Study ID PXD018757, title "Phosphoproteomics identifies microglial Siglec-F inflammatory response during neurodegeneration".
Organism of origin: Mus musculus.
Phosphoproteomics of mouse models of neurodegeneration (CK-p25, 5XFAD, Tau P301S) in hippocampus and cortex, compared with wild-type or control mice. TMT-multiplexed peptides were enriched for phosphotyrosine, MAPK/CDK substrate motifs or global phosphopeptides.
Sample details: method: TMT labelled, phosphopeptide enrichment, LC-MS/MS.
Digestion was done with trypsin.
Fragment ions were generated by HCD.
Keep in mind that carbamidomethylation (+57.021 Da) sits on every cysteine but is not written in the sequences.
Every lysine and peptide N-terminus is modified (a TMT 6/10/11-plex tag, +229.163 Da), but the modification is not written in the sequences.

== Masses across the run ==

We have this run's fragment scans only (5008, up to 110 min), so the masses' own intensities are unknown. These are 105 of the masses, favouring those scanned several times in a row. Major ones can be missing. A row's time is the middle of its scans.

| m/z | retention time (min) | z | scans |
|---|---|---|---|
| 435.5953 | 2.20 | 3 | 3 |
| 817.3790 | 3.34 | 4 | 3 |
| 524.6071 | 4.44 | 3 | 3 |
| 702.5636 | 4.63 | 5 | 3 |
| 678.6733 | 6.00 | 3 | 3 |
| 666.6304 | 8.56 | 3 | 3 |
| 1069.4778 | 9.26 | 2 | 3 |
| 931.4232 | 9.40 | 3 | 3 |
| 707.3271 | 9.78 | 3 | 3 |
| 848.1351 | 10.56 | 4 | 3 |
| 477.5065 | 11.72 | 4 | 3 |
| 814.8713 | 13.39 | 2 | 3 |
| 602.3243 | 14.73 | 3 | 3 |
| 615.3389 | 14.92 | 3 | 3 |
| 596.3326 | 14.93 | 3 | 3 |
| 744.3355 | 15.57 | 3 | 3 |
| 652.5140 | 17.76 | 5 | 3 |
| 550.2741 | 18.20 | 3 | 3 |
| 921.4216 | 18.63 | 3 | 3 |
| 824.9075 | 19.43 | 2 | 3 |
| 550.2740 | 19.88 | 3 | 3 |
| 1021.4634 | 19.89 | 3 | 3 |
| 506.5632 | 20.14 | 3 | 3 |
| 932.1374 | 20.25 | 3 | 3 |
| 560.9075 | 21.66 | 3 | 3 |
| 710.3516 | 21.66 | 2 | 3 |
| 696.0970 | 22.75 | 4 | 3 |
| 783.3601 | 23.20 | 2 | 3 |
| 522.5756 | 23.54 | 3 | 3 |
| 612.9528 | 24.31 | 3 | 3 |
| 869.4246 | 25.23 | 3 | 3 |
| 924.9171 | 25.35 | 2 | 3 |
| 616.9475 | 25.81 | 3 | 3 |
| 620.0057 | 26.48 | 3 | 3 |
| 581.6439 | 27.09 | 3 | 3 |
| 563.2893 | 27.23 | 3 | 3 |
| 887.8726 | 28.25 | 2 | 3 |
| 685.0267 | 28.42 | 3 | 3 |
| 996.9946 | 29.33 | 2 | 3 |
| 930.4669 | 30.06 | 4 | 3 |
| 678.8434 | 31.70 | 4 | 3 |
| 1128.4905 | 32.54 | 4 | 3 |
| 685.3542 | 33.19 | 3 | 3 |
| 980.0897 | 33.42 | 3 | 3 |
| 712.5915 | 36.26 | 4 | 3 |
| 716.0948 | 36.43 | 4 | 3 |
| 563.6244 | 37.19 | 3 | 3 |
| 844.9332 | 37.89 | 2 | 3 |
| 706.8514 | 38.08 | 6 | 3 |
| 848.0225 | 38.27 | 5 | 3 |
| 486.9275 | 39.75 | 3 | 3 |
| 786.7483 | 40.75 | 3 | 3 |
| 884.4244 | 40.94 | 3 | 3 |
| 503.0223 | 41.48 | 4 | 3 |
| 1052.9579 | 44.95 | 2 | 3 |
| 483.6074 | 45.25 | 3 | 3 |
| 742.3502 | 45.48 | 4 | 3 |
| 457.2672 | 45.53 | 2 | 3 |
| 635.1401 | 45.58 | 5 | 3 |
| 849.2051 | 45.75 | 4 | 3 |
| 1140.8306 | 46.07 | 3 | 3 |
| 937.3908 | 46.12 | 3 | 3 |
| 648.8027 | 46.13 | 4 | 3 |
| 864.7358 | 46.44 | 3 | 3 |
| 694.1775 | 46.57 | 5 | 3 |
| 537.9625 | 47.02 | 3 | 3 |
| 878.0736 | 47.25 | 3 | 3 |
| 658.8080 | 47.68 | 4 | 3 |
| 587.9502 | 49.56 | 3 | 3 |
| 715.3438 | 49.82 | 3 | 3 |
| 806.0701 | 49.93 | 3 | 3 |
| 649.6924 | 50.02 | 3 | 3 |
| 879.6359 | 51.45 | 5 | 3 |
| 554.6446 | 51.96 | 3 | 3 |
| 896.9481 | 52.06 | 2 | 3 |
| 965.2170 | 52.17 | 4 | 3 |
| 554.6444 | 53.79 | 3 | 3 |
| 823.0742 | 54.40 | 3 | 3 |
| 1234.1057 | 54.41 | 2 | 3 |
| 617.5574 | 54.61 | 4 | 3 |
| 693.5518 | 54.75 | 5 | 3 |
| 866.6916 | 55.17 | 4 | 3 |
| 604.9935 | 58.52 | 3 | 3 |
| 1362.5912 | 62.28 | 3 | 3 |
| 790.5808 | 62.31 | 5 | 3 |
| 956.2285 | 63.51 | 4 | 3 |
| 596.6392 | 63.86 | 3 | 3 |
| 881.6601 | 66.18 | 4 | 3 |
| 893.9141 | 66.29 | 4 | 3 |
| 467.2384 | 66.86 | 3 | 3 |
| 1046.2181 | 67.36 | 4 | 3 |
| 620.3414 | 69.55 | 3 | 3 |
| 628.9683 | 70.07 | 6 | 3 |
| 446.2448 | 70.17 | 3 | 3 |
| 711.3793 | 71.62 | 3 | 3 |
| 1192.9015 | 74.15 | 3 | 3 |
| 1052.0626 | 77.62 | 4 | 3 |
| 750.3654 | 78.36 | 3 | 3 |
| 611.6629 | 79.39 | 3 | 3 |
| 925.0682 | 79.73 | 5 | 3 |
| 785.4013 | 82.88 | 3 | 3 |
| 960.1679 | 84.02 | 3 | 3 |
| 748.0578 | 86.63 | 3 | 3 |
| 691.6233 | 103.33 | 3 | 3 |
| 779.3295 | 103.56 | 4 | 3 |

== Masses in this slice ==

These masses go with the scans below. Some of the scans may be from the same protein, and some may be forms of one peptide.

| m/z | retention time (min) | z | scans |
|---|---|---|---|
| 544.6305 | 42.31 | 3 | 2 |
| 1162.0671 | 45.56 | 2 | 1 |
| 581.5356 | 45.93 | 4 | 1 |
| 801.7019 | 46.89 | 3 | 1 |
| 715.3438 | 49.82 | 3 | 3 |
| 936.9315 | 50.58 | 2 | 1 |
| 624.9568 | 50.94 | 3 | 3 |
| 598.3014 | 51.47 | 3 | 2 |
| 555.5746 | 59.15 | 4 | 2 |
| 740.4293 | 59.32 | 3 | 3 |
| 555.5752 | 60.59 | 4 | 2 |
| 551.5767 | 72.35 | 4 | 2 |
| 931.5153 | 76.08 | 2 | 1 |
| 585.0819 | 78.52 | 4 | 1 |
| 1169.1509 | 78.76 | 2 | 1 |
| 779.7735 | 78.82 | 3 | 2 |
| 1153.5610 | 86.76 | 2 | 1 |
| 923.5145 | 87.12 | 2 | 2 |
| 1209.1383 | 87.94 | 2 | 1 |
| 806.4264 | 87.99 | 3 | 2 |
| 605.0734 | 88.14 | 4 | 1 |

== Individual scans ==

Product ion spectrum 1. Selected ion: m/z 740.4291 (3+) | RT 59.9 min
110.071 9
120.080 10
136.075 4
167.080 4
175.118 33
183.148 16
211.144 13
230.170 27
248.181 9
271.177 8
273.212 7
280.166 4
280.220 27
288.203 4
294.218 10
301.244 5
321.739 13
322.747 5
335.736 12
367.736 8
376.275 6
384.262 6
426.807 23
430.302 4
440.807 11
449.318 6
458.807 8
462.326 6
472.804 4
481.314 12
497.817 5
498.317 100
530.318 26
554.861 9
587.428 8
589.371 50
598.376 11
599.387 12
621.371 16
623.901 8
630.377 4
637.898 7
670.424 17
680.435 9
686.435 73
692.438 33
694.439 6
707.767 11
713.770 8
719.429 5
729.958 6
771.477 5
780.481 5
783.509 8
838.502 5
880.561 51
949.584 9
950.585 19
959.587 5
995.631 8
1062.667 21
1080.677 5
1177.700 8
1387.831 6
Explained peaks:
y8+ 880.561
y1+ 175.118
whole tag 230.170
b5++ 530.318
y10-H3PO4+ 1062.667
y6+ 670.424
b7-H3PO4++ 621.371
y4-NH3+ 481.314
y5+ 599.387
p-H3PO4+++ 707.767
b1++ 294.218
y9-H3PO4+ 949.584
y7+ 783.509
y2-NH3+ 271.177
b2++ 367.736
b1+ 587.428
b5-CH4SO+ 995.631
y11-H3PO4+ 1177.700
y13-H3PO4+ 1387.831
y3-NH3+ 384.262
y2+ 288.203
b4++ 472.804
Candidate peptides:
1) KM(ox)PLDLS(ph)PLATPIIR (prob. 0.99)
Source protein: Cyclic AMP-dependent transcription factor ATF-2 (Atf2, P16951)

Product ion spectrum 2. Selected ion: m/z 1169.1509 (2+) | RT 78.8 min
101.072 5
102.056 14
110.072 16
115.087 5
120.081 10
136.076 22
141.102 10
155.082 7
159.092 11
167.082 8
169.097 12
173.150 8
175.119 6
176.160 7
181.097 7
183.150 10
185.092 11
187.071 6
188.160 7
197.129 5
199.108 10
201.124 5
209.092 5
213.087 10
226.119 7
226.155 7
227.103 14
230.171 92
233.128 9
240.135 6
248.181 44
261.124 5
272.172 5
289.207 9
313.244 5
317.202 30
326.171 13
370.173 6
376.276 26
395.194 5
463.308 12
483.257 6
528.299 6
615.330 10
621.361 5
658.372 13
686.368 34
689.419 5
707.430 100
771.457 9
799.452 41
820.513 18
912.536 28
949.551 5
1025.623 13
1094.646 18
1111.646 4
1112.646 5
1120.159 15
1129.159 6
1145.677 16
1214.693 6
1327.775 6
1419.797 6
Explained peaks:
y4+ 707.430
whole tag 230.171
b6+ 799.452
b5+ 686.368
b1+ 317.202
b7+ 912.536
y1+ 376.276
b9-H3PO4+ 1094.646
y5+ 820.513
y8+ 1145.677
p-H3PO4++ 1120.159
immonium E 102.056
b8+ 1025.623
internal-PVE 326.171
a5+ 658.372
y2+ 463.308
immonium F 120.081
b4+ 615.330
a1+ 289.207
a6+ 771.457
internal-PNSA 370.173
y10-H3PO4+ 1327.775
b3+ 528.299
y9-H3PO4+ 1214.693
b12-H3PO4+ 1419.797
internal-PNSAI 483.257
internal-PV 197.129
y4-H2O+ 689.419
y6+ 949.551
Candidate peptides:
1) SPNSAILLS(ph)PVEIPFSK (prob. 0.99)
Source protein: Syntabulin (Sybu, Q8BHS8)

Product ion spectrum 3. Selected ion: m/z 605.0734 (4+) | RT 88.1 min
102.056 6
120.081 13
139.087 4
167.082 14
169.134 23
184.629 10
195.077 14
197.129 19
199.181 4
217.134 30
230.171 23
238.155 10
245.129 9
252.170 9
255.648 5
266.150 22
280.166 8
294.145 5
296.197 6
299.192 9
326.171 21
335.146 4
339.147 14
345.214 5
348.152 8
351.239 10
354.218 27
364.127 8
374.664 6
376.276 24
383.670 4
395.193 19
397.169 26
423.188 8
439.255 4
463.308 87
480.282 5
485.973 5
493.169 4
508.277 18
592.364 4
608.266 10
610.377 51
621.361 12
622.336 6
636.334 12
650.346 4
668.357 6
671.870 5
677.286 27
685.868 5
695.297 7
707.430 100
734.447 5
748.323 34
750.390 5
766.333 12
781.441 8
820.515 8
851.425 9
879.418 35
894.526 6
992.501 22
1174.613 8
Compared with scan 2, this peptide measures about 79.98 Da heavier. The peaks in common include that scan's y1+, y2+, y4+ and y5+. Shifted by that mass: scan 2's b1+ to 397.169, b3+ to 608.266, b4+ to 695.297, b5+ to 766.333, b6+ to 879.418.
Explained peaks:
y4+ 707.430
y2+ 463.308
y3+ 610.377
b6+ 879.418
b5-H2O+ 748.323
internal-PF-CO 217.134
y4++ 354.218
b4-H2O+ 677.286
b1+ 397.169
y1+ 376.276
whole tag 230.171
internal-PV-CO 169.134
b7+ 992.501
internal-PVE 326.171
internal-PV 197.129
immonium F 120.081
b5+ 766.333
b3+ 608.266
internal-PF 245.129
a6+ 851.425
internal-S(ph)PV 364.127
b9-H3PO4+ 1174.613
y5+ 820.515
b6-H3PO4+ 781.441
b4+ 695.297
b5-H3PO4+ 668.357
immonium E 102.056
b7-H3PO4+ 894.526
y4-H2O++ 345.214
internal-S(ph)PVE 493.169
internal-PVEI 439.255
y3-H2O+ 592.364
Candidate peptides:
1) S(ph)PNSAILLS(ph)PVEIPFSK (prob. 0.99)
Source protein: Syntabulin (Sybu, Q8BHS8)

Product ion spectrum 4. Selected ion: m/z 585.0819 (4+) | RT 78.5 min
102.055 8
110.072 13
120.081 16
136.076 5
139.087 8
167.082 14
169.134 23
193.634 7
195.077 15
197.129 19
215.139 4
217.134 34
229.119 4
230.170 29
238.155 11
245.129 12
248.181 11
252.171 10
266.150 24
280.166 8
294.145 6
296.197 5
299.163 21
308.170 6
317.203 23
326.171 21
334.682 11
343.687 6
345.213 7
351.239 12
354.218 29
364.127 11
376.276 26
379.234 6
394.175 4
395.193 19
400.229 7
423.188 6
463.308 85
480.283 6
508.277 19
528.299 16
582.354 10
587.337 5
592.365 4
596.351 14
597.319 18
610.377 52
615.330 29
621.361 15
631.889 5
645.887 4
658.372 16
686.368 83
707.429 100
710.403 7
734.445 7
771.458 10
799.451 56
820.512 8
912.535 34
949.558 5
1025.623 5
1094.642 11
Same neutral mass as scan 2, at another charge and at about the same time. Recurring here: that scan's b6+, b7+, b8+, y1+, y2+, y4+, y5+ and y6+.
Explained peaks:
y4+ 707.429
y2+ 463.308
b5+ 686.368
b6+ 799.451
y3+ 610.377
internal-PF-CO 217.134
b7+ 912.535
whole tag 230.170
y4++ 354.218
b4+ 615.330
y1+ 376.276
b1+ 317.203
internal-PV-CO 169.134
internal-PVE 326.171
internal-PV 197.129
b4-H2O+ 597.319
immonium F 120.081
b3+ 528.299
a5+ 658.372
internal-PF 245.129
b9-H3PO4+ 1094.642
internal-S(ph)PV 364.127
a6+ 771.458
y5+ 820.512
immonium E 102.055
y4-H2O++ 345.213
a4+ 587.337
b8+ 1025.623
y6+ 949.558
internal-LLS(ph) 394.175
internal-VE 229.119
y3-H2O+ 592.365
Candidate peptides:
1) SPNSAILLS(ph)PVEIPFSK (prob. 0.99)
Source protein: Syntabulin (Sybu, Q8BHS8)

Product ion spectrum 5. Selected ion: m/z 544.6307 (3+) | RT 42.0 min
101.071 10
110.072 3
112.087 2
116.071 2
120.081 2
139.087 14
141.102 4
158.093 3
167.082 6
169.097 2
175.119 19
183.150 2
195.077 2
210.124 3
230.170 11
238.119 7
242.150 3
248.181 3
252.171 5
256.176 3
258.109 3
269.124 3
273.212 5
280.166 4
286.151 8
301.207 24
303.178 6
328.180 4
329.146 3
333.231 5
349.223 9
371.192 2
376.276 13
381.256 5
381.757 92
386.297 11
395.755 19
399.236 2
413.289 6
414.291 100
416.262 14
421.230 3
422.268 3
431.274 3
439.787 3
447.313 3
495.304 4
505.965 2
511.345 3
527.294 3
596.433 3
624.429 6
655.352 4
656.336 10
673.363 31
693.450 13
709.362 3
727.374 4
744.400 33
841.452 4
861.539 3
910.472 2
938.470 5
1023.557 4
Explained peaks:
b2+ 414.291
y6+ 744.400
y5+ 673.363
b1+ 301.207
y1+ 175.119
y3+ 416.262
b5-H3PO4+ 693.450
whole tag 230.170
a2+ 386.297
y5-NH3+ 656.336
immonium Q 101.071
y2-NH3+ 286.151
b4+ 624.429
y2+ 303.178
a1+ 273.212
y7+ 841.452
internal-PA-CO 141.102
y5-H2O++ 328.180
y6-NH3+ 727.374
y9-H3PO4+ 1023.557
y5-H2O+ 655.352
b7-H3PO4+ 861.539
internal-QE 258.109
internal-AQE 329.146
y1-NH3+ 158.093
b3+ 511.345
a4+ 596.433
internal-LQ 242.150
y7++ 421.230
y4-H2O+ 527.294
y8-H3PO4+ 910.472
y3-NH3+ 399.236
immonium R-NH3 112.087
internal-QEL 371.192
internal-PA 169.097
Candidate peptides:
1) ALPLS(ph)PAQELQR (prob. 0.99)
Source protein: Ras and Rab interactor 1 (Rin1, Q921Q7)

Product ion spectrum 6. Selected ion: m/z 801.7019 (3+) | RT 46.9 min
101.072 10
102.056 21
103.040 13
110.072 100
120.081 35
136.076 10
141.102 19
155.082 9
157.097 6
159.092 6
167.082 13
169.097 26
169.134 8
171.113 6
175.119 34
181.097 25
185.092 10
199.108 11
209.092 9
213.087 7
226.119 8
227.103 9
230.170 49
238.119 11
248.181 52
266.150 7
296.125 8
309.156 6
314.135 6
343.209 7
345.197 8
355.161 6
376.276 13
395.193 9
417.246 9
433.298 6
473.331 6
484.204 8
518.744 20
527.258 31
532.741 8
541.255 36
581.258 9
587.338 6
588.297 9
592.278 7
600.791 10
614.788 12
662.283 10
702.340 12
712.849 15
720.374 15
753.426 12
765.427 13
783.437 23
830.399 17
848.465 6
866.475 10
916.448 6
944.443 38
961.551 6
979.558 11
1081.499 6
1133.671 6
Explained peaks:
immonium H 110.072
whole tag 230.170
b6+ 944.443
b7++ 541.255
immonium F 120.081
y1+ 175.119
y7-H3PO4+ 783.437
immonium E 102.056
b5+ 830.399
b10-H3PO4++ 712.849
b8++ 614.788
b4+ 702.340
immonium Q 101.072
b3+ 588.297
y3+ 417.246
b1+ 345.197
b7-NH3++ 532.741
a6+ 916.448
immonium W 159.092
b7+ 1081.499
Candidate peptides:
1) DGWNQNHFIT(ph)PVST(ph)LER (prob. 0.50)
2) DGWNQNHFIT(ph)PVS(ph)TLER (prob. 0.45)
These differ only in where the modification sits.
Source protein: Plakophilin-4 (Pkp4, Q68FH0)

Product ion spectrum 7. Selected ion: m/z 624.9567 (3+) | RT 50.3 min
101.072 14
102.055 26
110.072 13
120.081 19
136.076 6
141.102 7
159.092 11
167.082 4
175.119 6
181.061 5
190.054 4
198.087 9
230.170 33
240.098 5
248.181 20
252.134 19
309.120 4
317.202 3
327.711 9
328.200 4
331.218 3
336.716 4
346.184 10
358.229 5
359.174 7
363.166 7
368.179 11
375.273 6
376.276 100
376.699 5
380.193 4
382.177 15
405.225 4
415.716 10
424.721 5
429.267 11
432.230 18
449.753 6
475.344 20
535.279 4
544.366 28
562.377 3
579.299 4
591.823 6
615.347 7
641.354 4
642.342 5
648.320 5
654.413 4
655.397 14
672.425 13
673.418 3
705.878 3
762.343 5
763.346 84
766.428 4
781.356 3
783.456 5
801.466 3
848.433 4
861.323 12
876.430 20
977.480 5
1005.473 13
Explained peaks:
y1+ 376.276
b5-H3PO4+ 763.346
whole tag 230.170
y3-H3PO4+ 544.366
immonium E 102.055
b6-H3PO4+ 876.430
y2+ 475.344
immonium F 120.081
b2+ 432.230
immonium Q 101.072
b7-H3PO4+ 1005.473
y4-H3PO4+ 672.425
b5+ 861.323
y3+ 642.342
y4-H2O++ 376.699
b4-H3PO4+ 648.320
b3+ 579.299
y4-H3PO4++ 336.716
y5-H3PO4+ 801.466
b1+ 317.202
Candidate peptides:
1) SDFS(ph)DLEQS(ph)VK (prob. 0.99)
Source protein: Semaphorin-4D (Sema4d, O09126)

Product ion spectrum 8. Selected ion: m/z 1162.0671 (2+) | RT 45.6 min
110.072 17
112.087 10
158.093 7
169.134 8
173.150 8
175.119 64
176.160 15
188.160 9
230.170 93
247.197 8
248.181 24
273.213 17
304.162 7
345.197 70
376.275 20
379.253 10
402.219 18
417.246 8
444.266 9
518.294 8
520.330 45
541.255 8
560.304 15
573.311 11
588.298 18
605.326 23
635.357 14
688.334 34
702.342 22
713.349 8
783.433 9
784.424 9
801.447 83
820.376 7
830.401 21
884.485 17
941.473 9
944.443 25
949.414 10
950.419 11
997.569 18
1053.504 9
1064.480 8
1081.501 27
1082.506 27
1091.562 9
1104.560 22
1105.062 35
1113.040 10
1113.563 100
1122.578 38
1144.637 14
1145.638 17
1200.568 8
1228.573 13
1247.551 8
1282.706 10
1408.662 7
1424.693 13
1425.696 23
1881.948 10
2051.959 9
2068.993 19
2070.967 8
Explained peaks:
whole tag 230.170
y7+ 801.447
b1+ 345.197
y1+ 175.119
b7+ iso1 1082.506
b7+ 1081.501
b6+ 944.443
y5+ 605.326
b4+ 702.342
b5+ 830.401
b2+ 402.219
b3+ 588.298
y9-H3PO4+ 997.569
immonium H 110.072
y8-H3PO4+ 884.485
y10-H3PO4+ iso1 1145.638
a3+ 560.304
y10-H3PO4+ 1144.637
b8+ 1228.573
b10-H3PO4+ 1424.693
immonium R-NH3 112.087
a7+ 1053.504
y7-NH3+ 784.424
y7-H2O+ 783.433
y3+ 417.246
b7-NH3+ 1064.480
a8+ 1200.568
y4+ 518.294
y1-NH3+ 158.093
y2+ 304.162
Candidate peptides:
1) DGWNQNHFIT(ph)PVSTLER (prob. 0.99)
Source protein: Plakophilin-4 (Pkp4, Q68FH0)

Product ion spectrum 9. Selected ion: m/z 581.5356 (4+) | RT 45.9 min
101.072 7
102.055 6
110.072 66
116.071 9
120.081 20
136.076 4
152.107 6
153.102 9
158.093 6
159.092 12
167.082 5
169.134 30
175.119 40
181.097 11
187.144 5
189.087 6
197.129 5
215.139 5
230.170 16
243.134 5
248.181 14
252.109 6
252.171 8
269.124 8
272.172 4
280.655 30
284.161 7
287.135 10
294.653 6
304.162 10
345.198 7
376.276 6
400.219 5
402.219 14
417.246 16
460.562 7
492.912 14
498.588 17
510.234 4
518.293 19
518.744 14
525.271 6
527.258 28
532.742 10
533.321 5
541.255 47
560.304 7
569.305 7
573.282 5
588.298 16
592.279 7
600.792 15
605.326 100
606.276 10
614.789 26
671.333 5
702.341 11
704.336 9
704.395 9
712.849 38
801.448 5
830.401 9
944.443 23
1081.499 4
The same neutral mass as scan 8, at another charge and at about the same time. The peaks in common include scan 8's b6+, b7+, y1+, y2+, y3+, y4+, y5+ and y7+.
Explained peaks:
y5+ 605.326
immonium H 110.072
b7++ 541.255
y1+ 175.119
b10-H3PO4++ 712.849
internal-PV-CO 169.134
b8++ 614.789
b6+ 944.443
immonium F 120.081
y4+ 518.293
y3+ 417.246
b3+ 588.298
whole tag 230.170
b2+ 402.219
immonium W 159.092
b4+ 702.341
y2+ 304.162
b8-NH3++ 606.276
b7-NH3++ 532.742
y2-NH3+ 287.135
y6+ 704.395
b5+ 830.401
b1+ 345.198
internal-PVS 284.161
immonium Q 101.072
y11+++ 460.562
a3+ 560.304
y5-NH3++ 294.653
immonium E 102.055
internal-NH 252.109
internal-ST 189.087
y1-NH3+ 158.093
b9++ 671.333
internal-TL 215.139
internal-PV 197.129
internal-LE 243.134
internal-TL-CO 187.144
y7+ 801.448
y3-NH3+ 400.219
b7+ 1081.499
Candidate peptides:
1) DGWNQNHFIT(ph)PVSTLER (prob. 0.99)
Source protein: Plakophilin-4 (Pkp4, Q68FH0)

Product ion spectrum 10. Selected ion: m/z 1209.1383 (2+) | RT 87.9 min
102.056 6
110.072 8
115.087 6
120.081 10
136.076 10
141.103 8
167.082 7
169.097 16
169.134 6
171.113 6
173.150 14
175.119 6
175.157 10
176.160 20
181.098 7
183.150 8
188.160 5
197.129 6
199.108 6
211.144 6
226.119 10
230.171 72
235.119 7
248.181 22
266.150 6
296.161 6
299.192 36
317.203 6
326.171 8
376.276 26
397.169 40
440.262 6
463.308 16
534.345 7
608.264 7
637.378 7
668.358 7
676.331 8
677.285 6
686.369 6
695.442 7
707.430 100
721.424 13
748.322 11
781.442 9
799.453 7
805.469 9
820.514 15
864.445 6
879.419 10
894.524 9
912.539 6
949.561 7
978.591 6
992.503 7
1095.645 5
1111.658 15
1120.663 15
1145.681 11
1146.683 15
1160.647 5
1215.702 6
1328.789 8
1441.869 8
Same neutral mass as scan 3, in a different charge state and at about the same time. Recurring here: scan 3's b1+, b3+, b6+, b7+, y1+, y2+, y4+ and y5+.
Explained peaks:
y4+ 707.430
whole tag 230.171
b1+ 397.169
y1+ 376.276
y2+ 463.308
y8+ iso1 1146.683
y5+ 820.514
b5-H2O+ 748.322
y8+ 1145.681
immonium F 120.081
b6+ 879.419
b7-H3PO4+ 894.524
b6-H3PO4+ 781.442
internal-PVE 326.171
y6+ 949.561
b5-H3PO4+ 668.358
b7+ 992.503
b3+ 608.264
b4-H2O+ 677.285
immonium E 102.056
Candidate peptides:
1) S(ph)PNSAILLS(ph)PVEIPFSK (prob. 0.99)
Source protein: Syntabulin (Sybu, Q8BHS8)

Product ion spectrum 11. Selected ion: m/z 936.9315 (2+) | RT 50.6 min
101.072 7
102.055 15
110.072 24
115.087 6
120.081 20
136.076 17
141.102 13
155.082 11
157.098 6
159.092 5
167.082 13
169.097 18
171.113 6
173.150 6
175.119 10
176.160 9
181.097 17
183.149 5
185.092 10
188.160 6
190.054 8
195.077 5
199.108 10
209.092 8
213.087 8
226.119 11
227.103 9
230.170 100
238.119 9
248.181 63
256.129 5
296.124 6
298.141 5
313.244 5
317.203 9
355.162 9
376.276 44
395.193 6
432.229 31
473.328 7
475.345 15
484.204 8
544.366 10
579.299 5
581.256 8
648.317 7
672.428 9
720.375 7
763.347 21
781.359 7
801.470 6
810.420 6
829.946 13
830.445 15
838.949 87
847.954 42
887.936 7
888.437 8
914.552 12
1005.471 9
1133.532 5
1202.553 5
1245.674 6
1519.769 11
The same neutral mass as scan 7, in a different charge state and at about the same time. Shared peaks include that scan's b1+, b2+, b3+, y1+ and y2+.
Explained peaks:
whole tag 230.170
y1+ 376.276
b2+ 432.229
b5-H3PO4+ 763.347
immonium F 120.081
immonium E 102.055
y2+ 475.345
y6-H3PO4+ 914.552
y3-H3PO4+ 544.366
b7-H3PO4+ 1005.471
y4-H3PO4+ 672.428
b1+ 317.203
p-H3PO4++ iso1 888.437
immonium Q 101.072
b4-H3PO4+ 648.317
p-H3PO4++ 887.936
y5-H3PO4+ 801.470
b3+ 579.299
b8-H3PO4+ 1133.532
Candidate peptides:
1) SDFS(ph)DLEQS(ph)VK (prob. 0.99)
Source protein: Semaphorin-4D (Sema4d, O09126)

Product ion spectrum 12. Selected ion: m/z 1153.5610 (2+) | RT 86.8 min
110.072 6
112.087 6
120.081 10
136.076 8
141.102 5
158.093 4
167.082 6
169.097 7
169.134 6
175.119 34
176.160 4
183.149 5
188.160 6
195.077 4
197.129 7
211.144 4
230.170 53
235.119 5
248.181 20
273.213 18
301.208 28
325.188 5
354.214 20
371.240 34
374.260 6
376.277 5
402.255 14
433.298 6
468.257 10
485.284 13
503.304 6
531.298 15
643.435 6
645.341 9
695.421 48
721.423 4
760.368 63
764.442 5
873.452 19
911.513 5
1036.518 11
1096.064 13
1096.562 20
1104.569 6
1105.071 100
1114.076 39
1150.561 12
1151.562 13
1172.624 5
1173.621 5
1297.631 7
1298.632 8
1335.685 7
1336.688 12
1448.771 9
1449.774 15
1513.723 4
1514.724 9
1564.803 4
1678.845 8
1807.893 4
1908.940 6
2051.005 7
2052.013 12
Explained peaks:
b5+ 760.368
whole tag 230.170
y6+ 695.421
y1+ 175.119
y3+ 371.240
b1+ 301.208
y3-NH3+ 354.214
b6+ 873.452
a1+ 273.213
b3+ 531.298
y12-H3PO4+ iso1 1449.774
b2+ 402.255
y4+ 485.284
b8+ iso1 1151.562
b8+ 1150.561
b7+ 1036.518
immonium F 120.081
y4-NH3+ 468.257
y12-H3PO4+ 1448.771
b4+ 645.341
b9+ iso1 1298.632
immonium Y 136.076
b9+ 1297.631
internal-PV 197.129
y11-H3PO4+ 1335.685
internal-PV-CO 169.134
immonium R-NH3 112.087
a3+ 503.304
p-H3PO4++ 1104.569
a2+ 374.260
y10-H3PO4+ iso1 1173.621
internal-PL-CO 183.149
y8-H3PO4+ 911.513
y10-H3PO4+ 1172.624
y7-H3PO4+ 764.442
internal-PLN 325.188
internal-PL 211.144
y1-NH3+ 158.093
b11-H3PO4+ 1513.723
Candidate peptides:
1) ATENDIYNFFS(ph)PLNPVR (prob. 0.99)
Source protein: Heterogeneous nuclear ribonucleoprotein H (Hnrnph1, O35737) (or a close relative)

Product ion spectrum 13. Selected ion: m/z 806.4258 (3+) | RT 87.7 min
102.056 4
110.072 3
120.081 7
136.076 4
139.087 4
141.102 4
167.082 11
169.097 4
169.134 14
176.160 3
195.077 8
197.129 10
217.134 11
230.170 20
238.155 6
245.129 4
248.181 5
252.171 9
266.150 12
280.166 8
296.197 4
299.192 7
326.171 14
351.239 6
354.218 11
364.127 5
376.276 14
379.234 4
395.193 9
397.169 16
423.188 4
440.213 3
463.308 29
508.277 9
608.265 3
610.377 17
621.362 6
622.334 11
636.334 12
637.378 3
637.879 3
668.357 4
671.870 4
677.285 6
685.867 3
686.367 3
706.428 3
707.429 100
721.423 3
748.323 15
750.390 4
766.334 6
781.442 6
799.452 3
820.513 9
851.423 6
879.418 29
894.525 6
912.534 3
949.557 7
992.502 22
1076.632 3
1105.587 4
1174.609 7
Same neutral mass as scan 10, at another charge and at about the same time. Recurring here: scan 10's b3+, b6+, b7+, y1+, y2+, y4+, y5+ and y6+.
Explained peaks:
y4+ 707.429
y2+ 463.308
b6+ 879.418
b7+ 992.502
whole tag 230.170
y3+ 610.377
b1+ 397.169
b5-H2O+ 748.323
y1+ 376.276
internal-PV-CO 169.134
internal-PVE 326.171
y4++ 354.218
internal-PF-CO 217.134
internal-PV 197.129
y5+ 820.513
y6+ 949.557
b9-H3PO4+ 1174.609
immonium F 120.081
b4-H2O+ 677.285
b5+ 766.334
b7-H3PO4+ 894.525
a6+ 851.423
b6-H3PO4+ 781.442
internal-S(ph)PV 364.127
b8+ 1105.587
internal-PF 245.129
immonium E 102.056
b5-H3PO4+ 668.357
b3+ 608.265
Candidate peptides:
1) S(ph)PNSAILLS(ph)PVEIPFSK (prob. 0.99)
Source protein: Syntabulin (Sybu, Q8BHS8)

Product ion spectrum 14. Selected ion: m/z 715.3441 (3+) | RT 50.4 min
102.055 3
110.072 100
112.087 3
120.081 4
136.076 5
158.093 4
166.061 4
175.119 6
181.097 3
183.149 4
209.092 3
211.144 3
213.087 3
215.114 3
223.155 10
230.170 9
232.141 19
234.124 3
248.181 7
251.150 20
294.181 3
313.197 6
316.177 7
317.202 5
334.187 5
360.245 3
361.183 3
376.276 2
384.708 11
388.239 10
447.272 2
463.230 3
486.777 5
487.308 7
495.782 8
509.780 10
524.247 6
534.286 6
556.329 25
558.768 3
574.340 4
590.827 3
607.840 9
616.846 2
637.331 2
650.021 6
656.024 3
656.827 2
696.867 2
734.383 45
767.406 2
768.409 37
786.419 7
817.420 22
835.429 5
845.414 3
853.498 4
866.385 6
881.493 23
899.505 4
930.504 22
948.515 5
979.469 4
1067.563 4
Explained peaks:
immonium H 110.072
y6+ 734.383
b6-H3PO4+ 768.409
b4-H3PO4+ 556.329
b7-H3PO4+ 881.493
y7-H3PO4+ 817.420
y8-H3PO4+ 930.504
internal-LH 251.150
y2+ 232.141
b8-H3PO4++ 509.780
internal-LH-CO 223.155
b2+ 388.239
whole tag 230.170
b3+ 487.308
y9-H3PO4++ 534.286
y1+ 175.119
b6+ 866.385
y4+ 524.247
b1+ 317.202
immonium Y 136.076
b7+ 979.469
y9-H3PO4+ 1067.563
internal-PI-CO 183.149
y1-NH3+ 158.093
internal-PD 213.087
internal-PI 211.144
y3++ 181.097
y10-H3PO4++ 590.827
y3+ 361.183
b8++ 558.768
internal-PDLH 463.230
y2-NH3+ 215.114
immonium E 102.055
a2+ 360.245
immonium R-NH3 112.087
y5+ 637.331
b10-H3PO4++ 656.827
y12-H3PO4++ 696.867
Candidate peptides:
1) SAVS(ph)PDLHIT(ph)PIYEGR (prob. 0.99)
Source protein: Plakophilin-4 (Pkp4, Q68FH0)

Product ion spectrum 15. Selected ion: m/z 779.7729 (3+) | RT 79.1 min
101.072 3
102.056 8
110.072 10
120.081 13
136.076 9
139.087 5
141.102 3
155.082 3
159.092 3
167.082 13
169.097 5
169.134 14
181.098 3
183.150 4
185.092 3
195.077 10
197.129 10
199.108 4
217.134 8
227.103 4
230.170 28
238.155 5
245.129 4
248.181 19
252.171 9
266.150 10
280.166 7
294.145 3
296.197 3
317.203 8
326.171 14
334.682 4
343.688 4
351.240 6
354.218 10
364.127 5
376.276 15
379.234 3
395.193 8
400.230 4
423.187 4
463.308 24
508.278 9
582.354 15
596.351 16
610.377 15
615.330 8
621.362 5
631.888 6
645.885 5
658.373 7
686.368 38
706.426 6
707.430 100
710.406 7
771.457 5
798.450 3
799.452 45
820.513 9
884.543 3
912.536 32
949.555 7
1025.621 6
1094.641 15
The same neutral mass as scan 4, at another charge. Shared peaks include that scan's b8+, y1+, y2+, y3+, y4+, y4++, y5+ and y6+.
Explained peaks:
y4+ 707.430
b6+ 799.452
b5+ 686.368
b7+ 912.536
whole tag 230.170
y2+ 463.308
y3+ 610.377
y1+ 376.276
b9-H3PO4+ 1094.641
internal-PV-CO 169.134
internal-PVE 326.171
immonium F 120.081
internal-PV 197.129
y4++ 354.218
y5+ 820.513
immonium E 102.056
b1+ 317.203
internal-PF-CO 217.134
b4+ 615.330
y6+ 949.555
a5+ 658.373
b8+ 1025.621
a6+ 771.457
internal-S(ph)PV 364.127
internal-PF 245.129
a7+ 884.543
Candidate peptides:
1) SPNSAILLS(ph)PVEIPFSK (prob. 0.99)
Source protein: Syntabulin (Sybu, Q8BHS8)

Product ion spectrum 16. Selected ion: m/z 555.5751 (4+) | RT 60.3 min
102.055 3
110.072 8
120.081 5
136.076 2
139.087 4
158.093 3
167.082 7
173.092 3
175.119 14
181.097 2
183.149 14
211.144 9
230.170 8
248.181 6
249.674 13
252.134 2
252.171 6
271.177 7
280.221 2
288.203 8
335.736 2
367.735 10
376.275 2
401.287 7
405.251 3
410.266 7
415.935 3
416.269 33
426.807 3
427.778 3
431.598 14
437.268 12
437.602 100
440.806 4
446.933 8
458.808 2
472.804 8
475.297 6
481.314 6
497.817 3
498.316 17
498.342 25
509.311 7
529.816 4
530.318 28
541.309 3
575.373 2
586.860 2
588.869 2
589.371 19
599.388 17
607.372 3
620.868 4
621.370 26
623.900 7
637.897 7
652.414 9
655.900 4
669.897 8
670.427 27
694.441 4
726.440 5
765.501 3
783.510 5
Same neutral mass as scan 1, in a different charge state and at about the same time. Shared peaks include that scan's b2++, b4++, b5++, y1+, y2+, y5+, y6+ and y7+.
Explained peaks:
b5++ 530.318
y6+ 670.427
b7-H3PO4++ 621.370
y4+ 498.342
y5+ 599.388
internal-PL-CO 183.149
y1+ 175.119
y4++ 249.674
b2++ 367.735
y6-H2O+ 652.414
internal-PL 211.144
y2+ 288.203
b8-H3PO4++ 669.897
b4++ 472.804
whole tag 230.170
y3+ 401.287
y2-NH3+ 271.177
y4-NH3+ 481.314
y9-H3PO4++ 475.297
y7+ 783.510
b9-H3PO4++ 726.440
internal-AT 173.092
y1-NH3+ 158.093
y7-H2O+ 765.501
b6++ 586.860
Candidate peptides:
1) KM(ox)PLDLS(ph)PLATPIIR (prob. 0.99)
Source protein: Cyclic AMP-dependent transcription factor ATF-2 (Atf2, P16951)

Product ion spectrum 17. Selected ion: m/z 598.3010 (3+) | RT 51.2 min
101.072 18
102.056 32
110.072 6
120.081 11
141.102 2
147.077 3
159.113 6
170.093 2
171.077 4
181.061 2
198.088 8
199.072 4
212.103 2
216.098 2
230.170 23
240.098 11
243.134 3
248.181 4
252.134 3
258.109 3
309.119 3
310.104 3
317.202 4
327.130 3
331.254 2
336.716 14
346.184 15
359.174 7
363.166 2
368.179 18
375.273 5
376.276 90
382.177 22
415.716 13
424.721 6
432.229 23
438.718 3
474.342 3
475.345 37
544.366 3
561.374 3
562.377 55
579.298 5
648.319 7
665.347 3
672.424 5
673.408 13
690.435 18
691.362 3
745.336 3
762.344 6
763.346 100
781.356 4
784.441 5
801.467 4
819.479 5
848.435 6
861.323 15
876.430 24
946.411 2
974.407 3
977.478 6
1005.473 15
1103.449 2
Compared with scan 7, this peptide measures about 79.97 Da lighter. Shared peaks include that scan's b1+, b2+, b3+, b5+, y1+ and y2+. Shifted by that mass: that scan's y3+ to 562.377.
Explained peaks:
b5-H3PO4+ 763.346
y1+ 376.276
y3+ 562.377
y2+ 475.345
immonium E 102.056
b6-H3PO4+ 876.430
b2+ 432.229
whole tag 230.170
immonium Q 101.072
y4+ 690.435
b5+ 861.323
b7-H3PO4+ 1005.473
y4-H2O++ 336.716
y4-NH3+ 673.408
immonium F 120.081
internal-EQ-H2O 240.098
internal-QS-H2O 198.088
b4-H3PO4+ 648.319
b3+ 579.298
y4-H2O+ 672.424
y5+ 819.479
b1+ 317.202
y5-H2O+ 801.467
b6+ 974.407
y3-H2O+ 544.366
internal-EQ 258.109
internal-LE 243.134
internal-QS 216.098
a6+ 946.411
b7+ 1103.449
Candidate peptides:
1) SDFS(ph)DLEQSVK (prob. 0.99)
Source protein: Semaphorin-4D (Sema4d, O09126)

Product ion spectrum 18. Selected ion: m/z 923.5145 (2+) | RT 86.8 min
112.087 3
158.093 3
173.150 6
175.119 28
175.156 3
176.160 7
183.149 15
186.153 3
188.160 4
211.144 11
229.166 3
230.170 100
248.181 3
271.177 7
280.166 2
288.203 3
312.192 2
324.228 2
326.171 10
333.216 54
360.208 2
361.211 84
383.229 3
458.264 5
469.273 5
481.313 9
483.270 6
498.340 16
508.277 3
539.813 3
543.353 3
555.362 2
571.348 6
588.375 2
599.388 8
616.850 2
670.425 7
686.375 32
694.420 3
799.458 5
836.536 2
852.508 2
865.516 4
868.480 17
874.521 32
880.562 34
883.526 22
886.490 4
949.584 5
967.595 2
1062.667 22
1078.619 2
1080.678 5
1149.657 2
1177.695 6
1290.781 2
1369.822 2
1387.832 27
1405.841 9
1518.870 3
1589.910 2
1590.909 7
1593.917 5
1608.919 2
Against scan 1, this peptide measures about 373.25 Da lighter. The peaks in common include scan 1's y1+, y2+, y5+, y6+ and y8+.
Explained peaks:
whole tag 230.170
b1+ 361.211
a1+ 333.216
y8+ 880.562
b4+ 686.375
p-H3PO4++ 874.521
y1+ 175.119
y13-H3PO4+ 1387.832
y10-H3PO4+ 1062.667
b6-H3PO4+ 868.480
y4+ 498.340
internal-PL-CO 183.149
internal-PL 211.144
internal-PLD 326.171
y4-NH3+ 481.313
y5+ 599.388
y2-NH3+ 271.177
y6+ 670.425
b3+ 571.348
y11-H3PO4+ 1177.695
b2+ 458.264
y9-H3PO4+ 949.584
b5+ 799.458
y13-H3PO4++ 694.420
a3+ 543.353
y2+ 288.203
y1-NH3+ 158.093
immonium R-NH3 112.087
internal-PLAT 383.229
b8-H3PO4+ 1078.619
y12-H3PO4+ 1290.781
internal-PII 324.228
internal-TPI 312.192
b9-H3PO4+ 1149.657
Candidate peptides:
1) MPLDLS(ph)PLATPIIR (prob. 0.99)
Source protein: Cyclic AMP-dependent transcription factor ATF-2 (Atf2, P16951)

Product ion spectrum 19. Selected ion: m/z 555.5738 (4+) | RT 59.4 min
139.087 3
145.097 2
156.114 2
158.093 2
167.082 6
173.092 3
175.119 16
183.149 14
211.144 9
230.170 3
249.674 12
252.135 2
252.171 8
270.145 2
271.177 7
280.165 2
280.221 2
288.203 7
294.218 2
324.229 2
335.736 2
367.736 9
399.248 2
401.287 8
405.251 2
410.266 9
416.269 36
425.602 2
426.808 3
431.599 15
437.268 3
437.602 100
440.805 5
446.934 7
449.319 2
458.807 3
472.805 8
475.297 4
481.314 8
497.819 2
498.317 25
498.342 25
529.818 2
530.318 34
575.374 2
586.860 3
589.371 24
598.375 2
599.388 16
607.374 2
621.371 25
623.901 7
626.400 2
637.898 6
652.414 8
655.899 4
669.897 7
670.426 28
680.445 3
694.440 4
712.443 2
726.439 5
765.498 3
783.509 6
Same neutral mass as scan 1, at another charge. Recurring here: that scan's b2++, b4++, b5++, y1+, y2+, y5+, y6+ and y7+.
Explained peaks:
b5++ 530.318
y6+ 670.426
b7-H3PO4++ 621.371
y4+ 498.342
y5+ 599.388
y1+ 175.119
internal-PL-CO 183.149
y4++ 249.674
internal-PL 211.144
b2++ 367.736
y6-H2O+ 652.414
y3+ 401.287
b4++ 472.805
y4-NH3+ 481.314
y2+ 288.203
b8-H3PO4++ 669.897
y2-NH3+ 271.177
y7+ 783.509
b9-H3PO4++ 726.439
y9-H3PO4++ 475.297
whole tag 230.170
y7-H2O+ 765.498
internal-AT 173.092
b6++ 586.860
internal-AT-CO 145.097
b1++ 294.218
y1-NH3+ 158.093
internal-PII 324.229
internal-ATP-H2O 252.135
internal-ATP 270.145
Candidate peptides:
1) KM(ox)PLDLS(ph)PLATPIIR (prob. 0.99)
Source protein: Cyclic AMP-dependent transcription factor ATF-2 (Atf2, P16951)

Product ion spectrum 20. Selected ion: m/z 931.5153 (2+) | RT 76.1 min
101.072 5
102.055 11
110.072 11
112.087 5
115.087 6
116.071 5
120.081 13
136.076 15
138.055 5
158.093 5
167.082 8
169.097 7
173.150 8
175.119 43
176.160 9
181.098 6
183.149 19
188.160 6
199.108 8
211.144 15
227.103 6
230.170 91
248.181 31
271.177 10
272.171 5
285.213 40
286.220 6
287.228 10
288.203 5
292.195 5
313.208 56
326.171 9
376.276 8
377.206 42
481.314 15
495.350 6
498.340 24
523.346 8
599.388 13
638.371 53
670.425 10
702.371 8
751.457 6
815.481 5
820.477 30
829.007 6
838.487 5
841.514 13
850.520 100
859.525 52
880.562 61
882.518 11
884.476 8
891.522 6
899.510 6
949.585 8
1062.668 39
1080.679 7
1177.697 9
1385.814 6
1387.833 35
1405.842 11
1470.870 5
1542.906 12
Compared with scan 18, this peptide measures about 16.00 Da heavier. The peaks in common include scan 18's y1+, y2+, y4+, y5+, y6+ and y8+. Shifted by that mass: scan 18's b1+ to 377.206, b4+ to 702.371.
Explained peaks:
whole tag 230.170
y8+ 880.562
b4-CH4SO+ 638.371
y1+ 175.119
b1+ 377.206
y10-H3PO4+ 1062.668
y13-H3PO4+ 1387.833
y4+ 498.340
y4-NH3+ 481.314
y5+ 599.388
p-H3PO4++ 882.518
y6+ 670.425
y2-NH3+ 271.177
internal-PLD 326.171
y11-H3PO4+ 1177.697
b4+ 702.371
y9-H3PO4+ 949.585
b3-CH4SO+ 523.346
b6-H3PO4+ 884.476
p-CH4SO++ 899.510
b5-CH4SO+ 751.457
immonium R-NH3 112.087
y2+ 288.203
y1-NH3+ 158.093
Candidate peptides:
1) M(ox)PLDLS(ph)PLATPIIR (prob. 0.99)
Source protein: Cyclic AMP-dependent transcription factor ATF-2 (Atf2, P16951)

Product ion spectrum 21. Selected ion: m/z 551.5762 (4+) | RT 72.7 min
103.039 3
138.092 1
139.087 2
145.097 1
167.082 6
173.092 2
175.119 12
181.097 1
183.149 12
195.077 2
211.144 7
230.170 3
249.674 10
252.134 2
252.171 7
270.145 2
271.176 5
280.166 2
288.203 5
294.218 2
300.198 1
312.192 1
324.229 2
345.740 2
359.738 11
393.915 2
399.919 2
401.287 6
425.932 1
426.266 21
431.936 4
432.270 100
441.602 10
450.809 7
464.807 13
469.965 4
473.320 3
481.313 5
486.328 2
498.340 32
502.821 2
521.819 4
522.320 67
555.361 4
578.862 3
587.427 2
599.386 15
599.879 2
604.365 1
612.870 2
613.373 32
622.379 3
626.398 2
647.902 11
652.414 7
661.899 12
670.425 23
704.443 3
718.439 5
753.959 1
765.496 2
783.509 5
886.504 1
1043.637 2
Against scan 1, the neutral mass is about 15.99 Da lighter. The peaks in common include scan 1's b1+, b1++, y1+, y2+, y5+, y6+ and y7+. Shifted by that mass, divided by the ion's charge: that scan's b2++ to 359.738, b4++ to 464.807, b5++ to 522.320.
Explained peaks:
y8-NH3++ 432.270
b5++ 522.320
y4+ 498.340
b7-H3PO4++ 613.373
y6+ 670.425
y5+ 599.386
b4++ 464.807
y1+ 175.119
internal-PL-CO 183.149
b8-H3PO4++ 661.899
b2++ 359.738
y4++ 249.674
internal-PL 211.144
y6-H2O+ 652.414
y3+ 401.287
y2+ 288.203
b9-H3PO4++ 718.439
y2-NH3+ 271.176
y7+ 783.509
y4-NH3+ 481.313
b6++ 578.862
whole tag 230.170
b1++ 294.218
y7-H2O+ 765.496
internal-ATP-H2O 252.134
internal-AT 173.092
b1+ 587.427
internal-ATP 270.145
internal-PII 324.229
b5+ 1043.637
b10-H3PO4++ 753.959
internal-AT-CO 145.097
y5++ 300.198
internal-TPI 312.192
Candidate peptides:
1) KMPLDLS(ph)PLATPIIR (prob. 0.99)
Source protein: Cyclic AMP-dependent transcription factor ATF-2 (Atf2, P16951)

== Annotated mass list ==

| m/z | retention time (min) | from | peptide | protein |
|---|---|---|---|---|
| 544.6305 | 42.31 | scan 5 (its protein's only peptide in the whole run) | ALPLS(ph)PAQELQR | Rin1 (rests on one peptide) |
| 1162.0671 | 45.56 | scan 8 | DGWNQNHFIT(ph)PVSTLER | Pkp4 |
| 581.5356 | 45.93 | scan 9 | DGWNQNHFIT(ph)PVSTLER | Pkp4 |
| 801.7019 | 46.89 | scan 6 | DGWNQNHFIT(ph)PVST(ph)LER (site uncertain) | Pkp4 |
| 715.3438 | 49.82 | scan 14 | SAVS(ph)PDLHIT(ph)PIYEGR | Pkp4 |
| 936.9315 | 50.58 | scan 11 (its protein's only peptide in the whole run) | SDFS(ph)DLEQS(ph)VK | Sema4d (rests on one peptide) |
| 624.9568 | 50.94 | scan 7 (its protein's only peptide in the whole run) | SDFS(ph)DLEQS(ph)VK | Sema4d (rests on one peptide) |
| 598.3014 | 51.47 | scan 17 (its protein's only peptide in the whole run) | SDFS(ph)DLEQSVK | Sema4d (rests on one peptide) |
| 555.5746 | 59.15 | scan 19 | KM(ox)PLDLS(ph)PLATPIIR | Atf2 |
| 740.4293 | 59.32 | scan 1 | KM(ox)PLDLS(ph)PLATPIIR | Atf2 |
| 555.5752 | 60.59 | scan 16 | KM(ox)PLDLS(ph)PLATPIIR | Atf2 |
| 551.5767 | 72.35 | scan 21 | KMPLDLS(ph)PLATPIIR | Atf2 |
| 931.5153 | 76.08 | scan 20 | M(ox)PLDLS(ph)PLATPIIR | Atf2 |
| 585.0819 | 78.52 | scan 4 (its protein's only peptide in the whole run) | SPNSAILLS(ph)PVEIPFSK | Sybu (rests on one peptide) |
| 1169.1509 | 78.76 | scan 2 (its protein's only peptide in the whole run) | SPNSAILLS(ph)PVEIPFSK | Sybu (rests on one peptide) |
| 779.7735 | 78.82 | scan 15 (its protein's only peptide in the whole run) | SPNSAILLS(ph)PVEIPFSK | Sybu (rests on one peptide) |
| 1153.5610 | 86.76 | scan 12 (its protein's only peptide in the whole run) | ATENDIYNFFS(ph)PLNPVR | Hnrnph1 (or a close relative) (rests on one peptide) |
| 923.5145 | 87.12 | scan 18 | MPLDLS(ph)PLATPIIR | Atf2 |
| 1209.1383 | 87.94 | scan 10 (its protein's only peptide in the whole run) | S(ph)PNSAILLS(ph)PVEIPFSK | Sybu (rests on one peptide) |
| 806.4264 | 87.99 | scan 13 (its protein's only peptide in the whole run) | S(ph)PNSAILLS(ph)PVEIPFSK | Sybu (rests on one peptide) |
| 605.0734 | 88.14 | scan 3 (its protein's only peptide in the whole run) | S(ph)PNSAILLS(ph)PVEIPFSK | Sybu (rests on one peptide) |

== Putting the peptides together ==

- Scans 1, 16, 18, 19, 20 and 21: 2 peptides of Cyclic AMP-dependent transcription factor ATF-2 (Atf2, P16951). These scans cover residues 88-102 of its 487 residues.
- Scans 6, 8, 9 and 14: 2 peptides of Plakophilin-4 (Pkp4, Q68FH0). These scans cover residues 402-417 and 1003-1019 of its 1190 residues.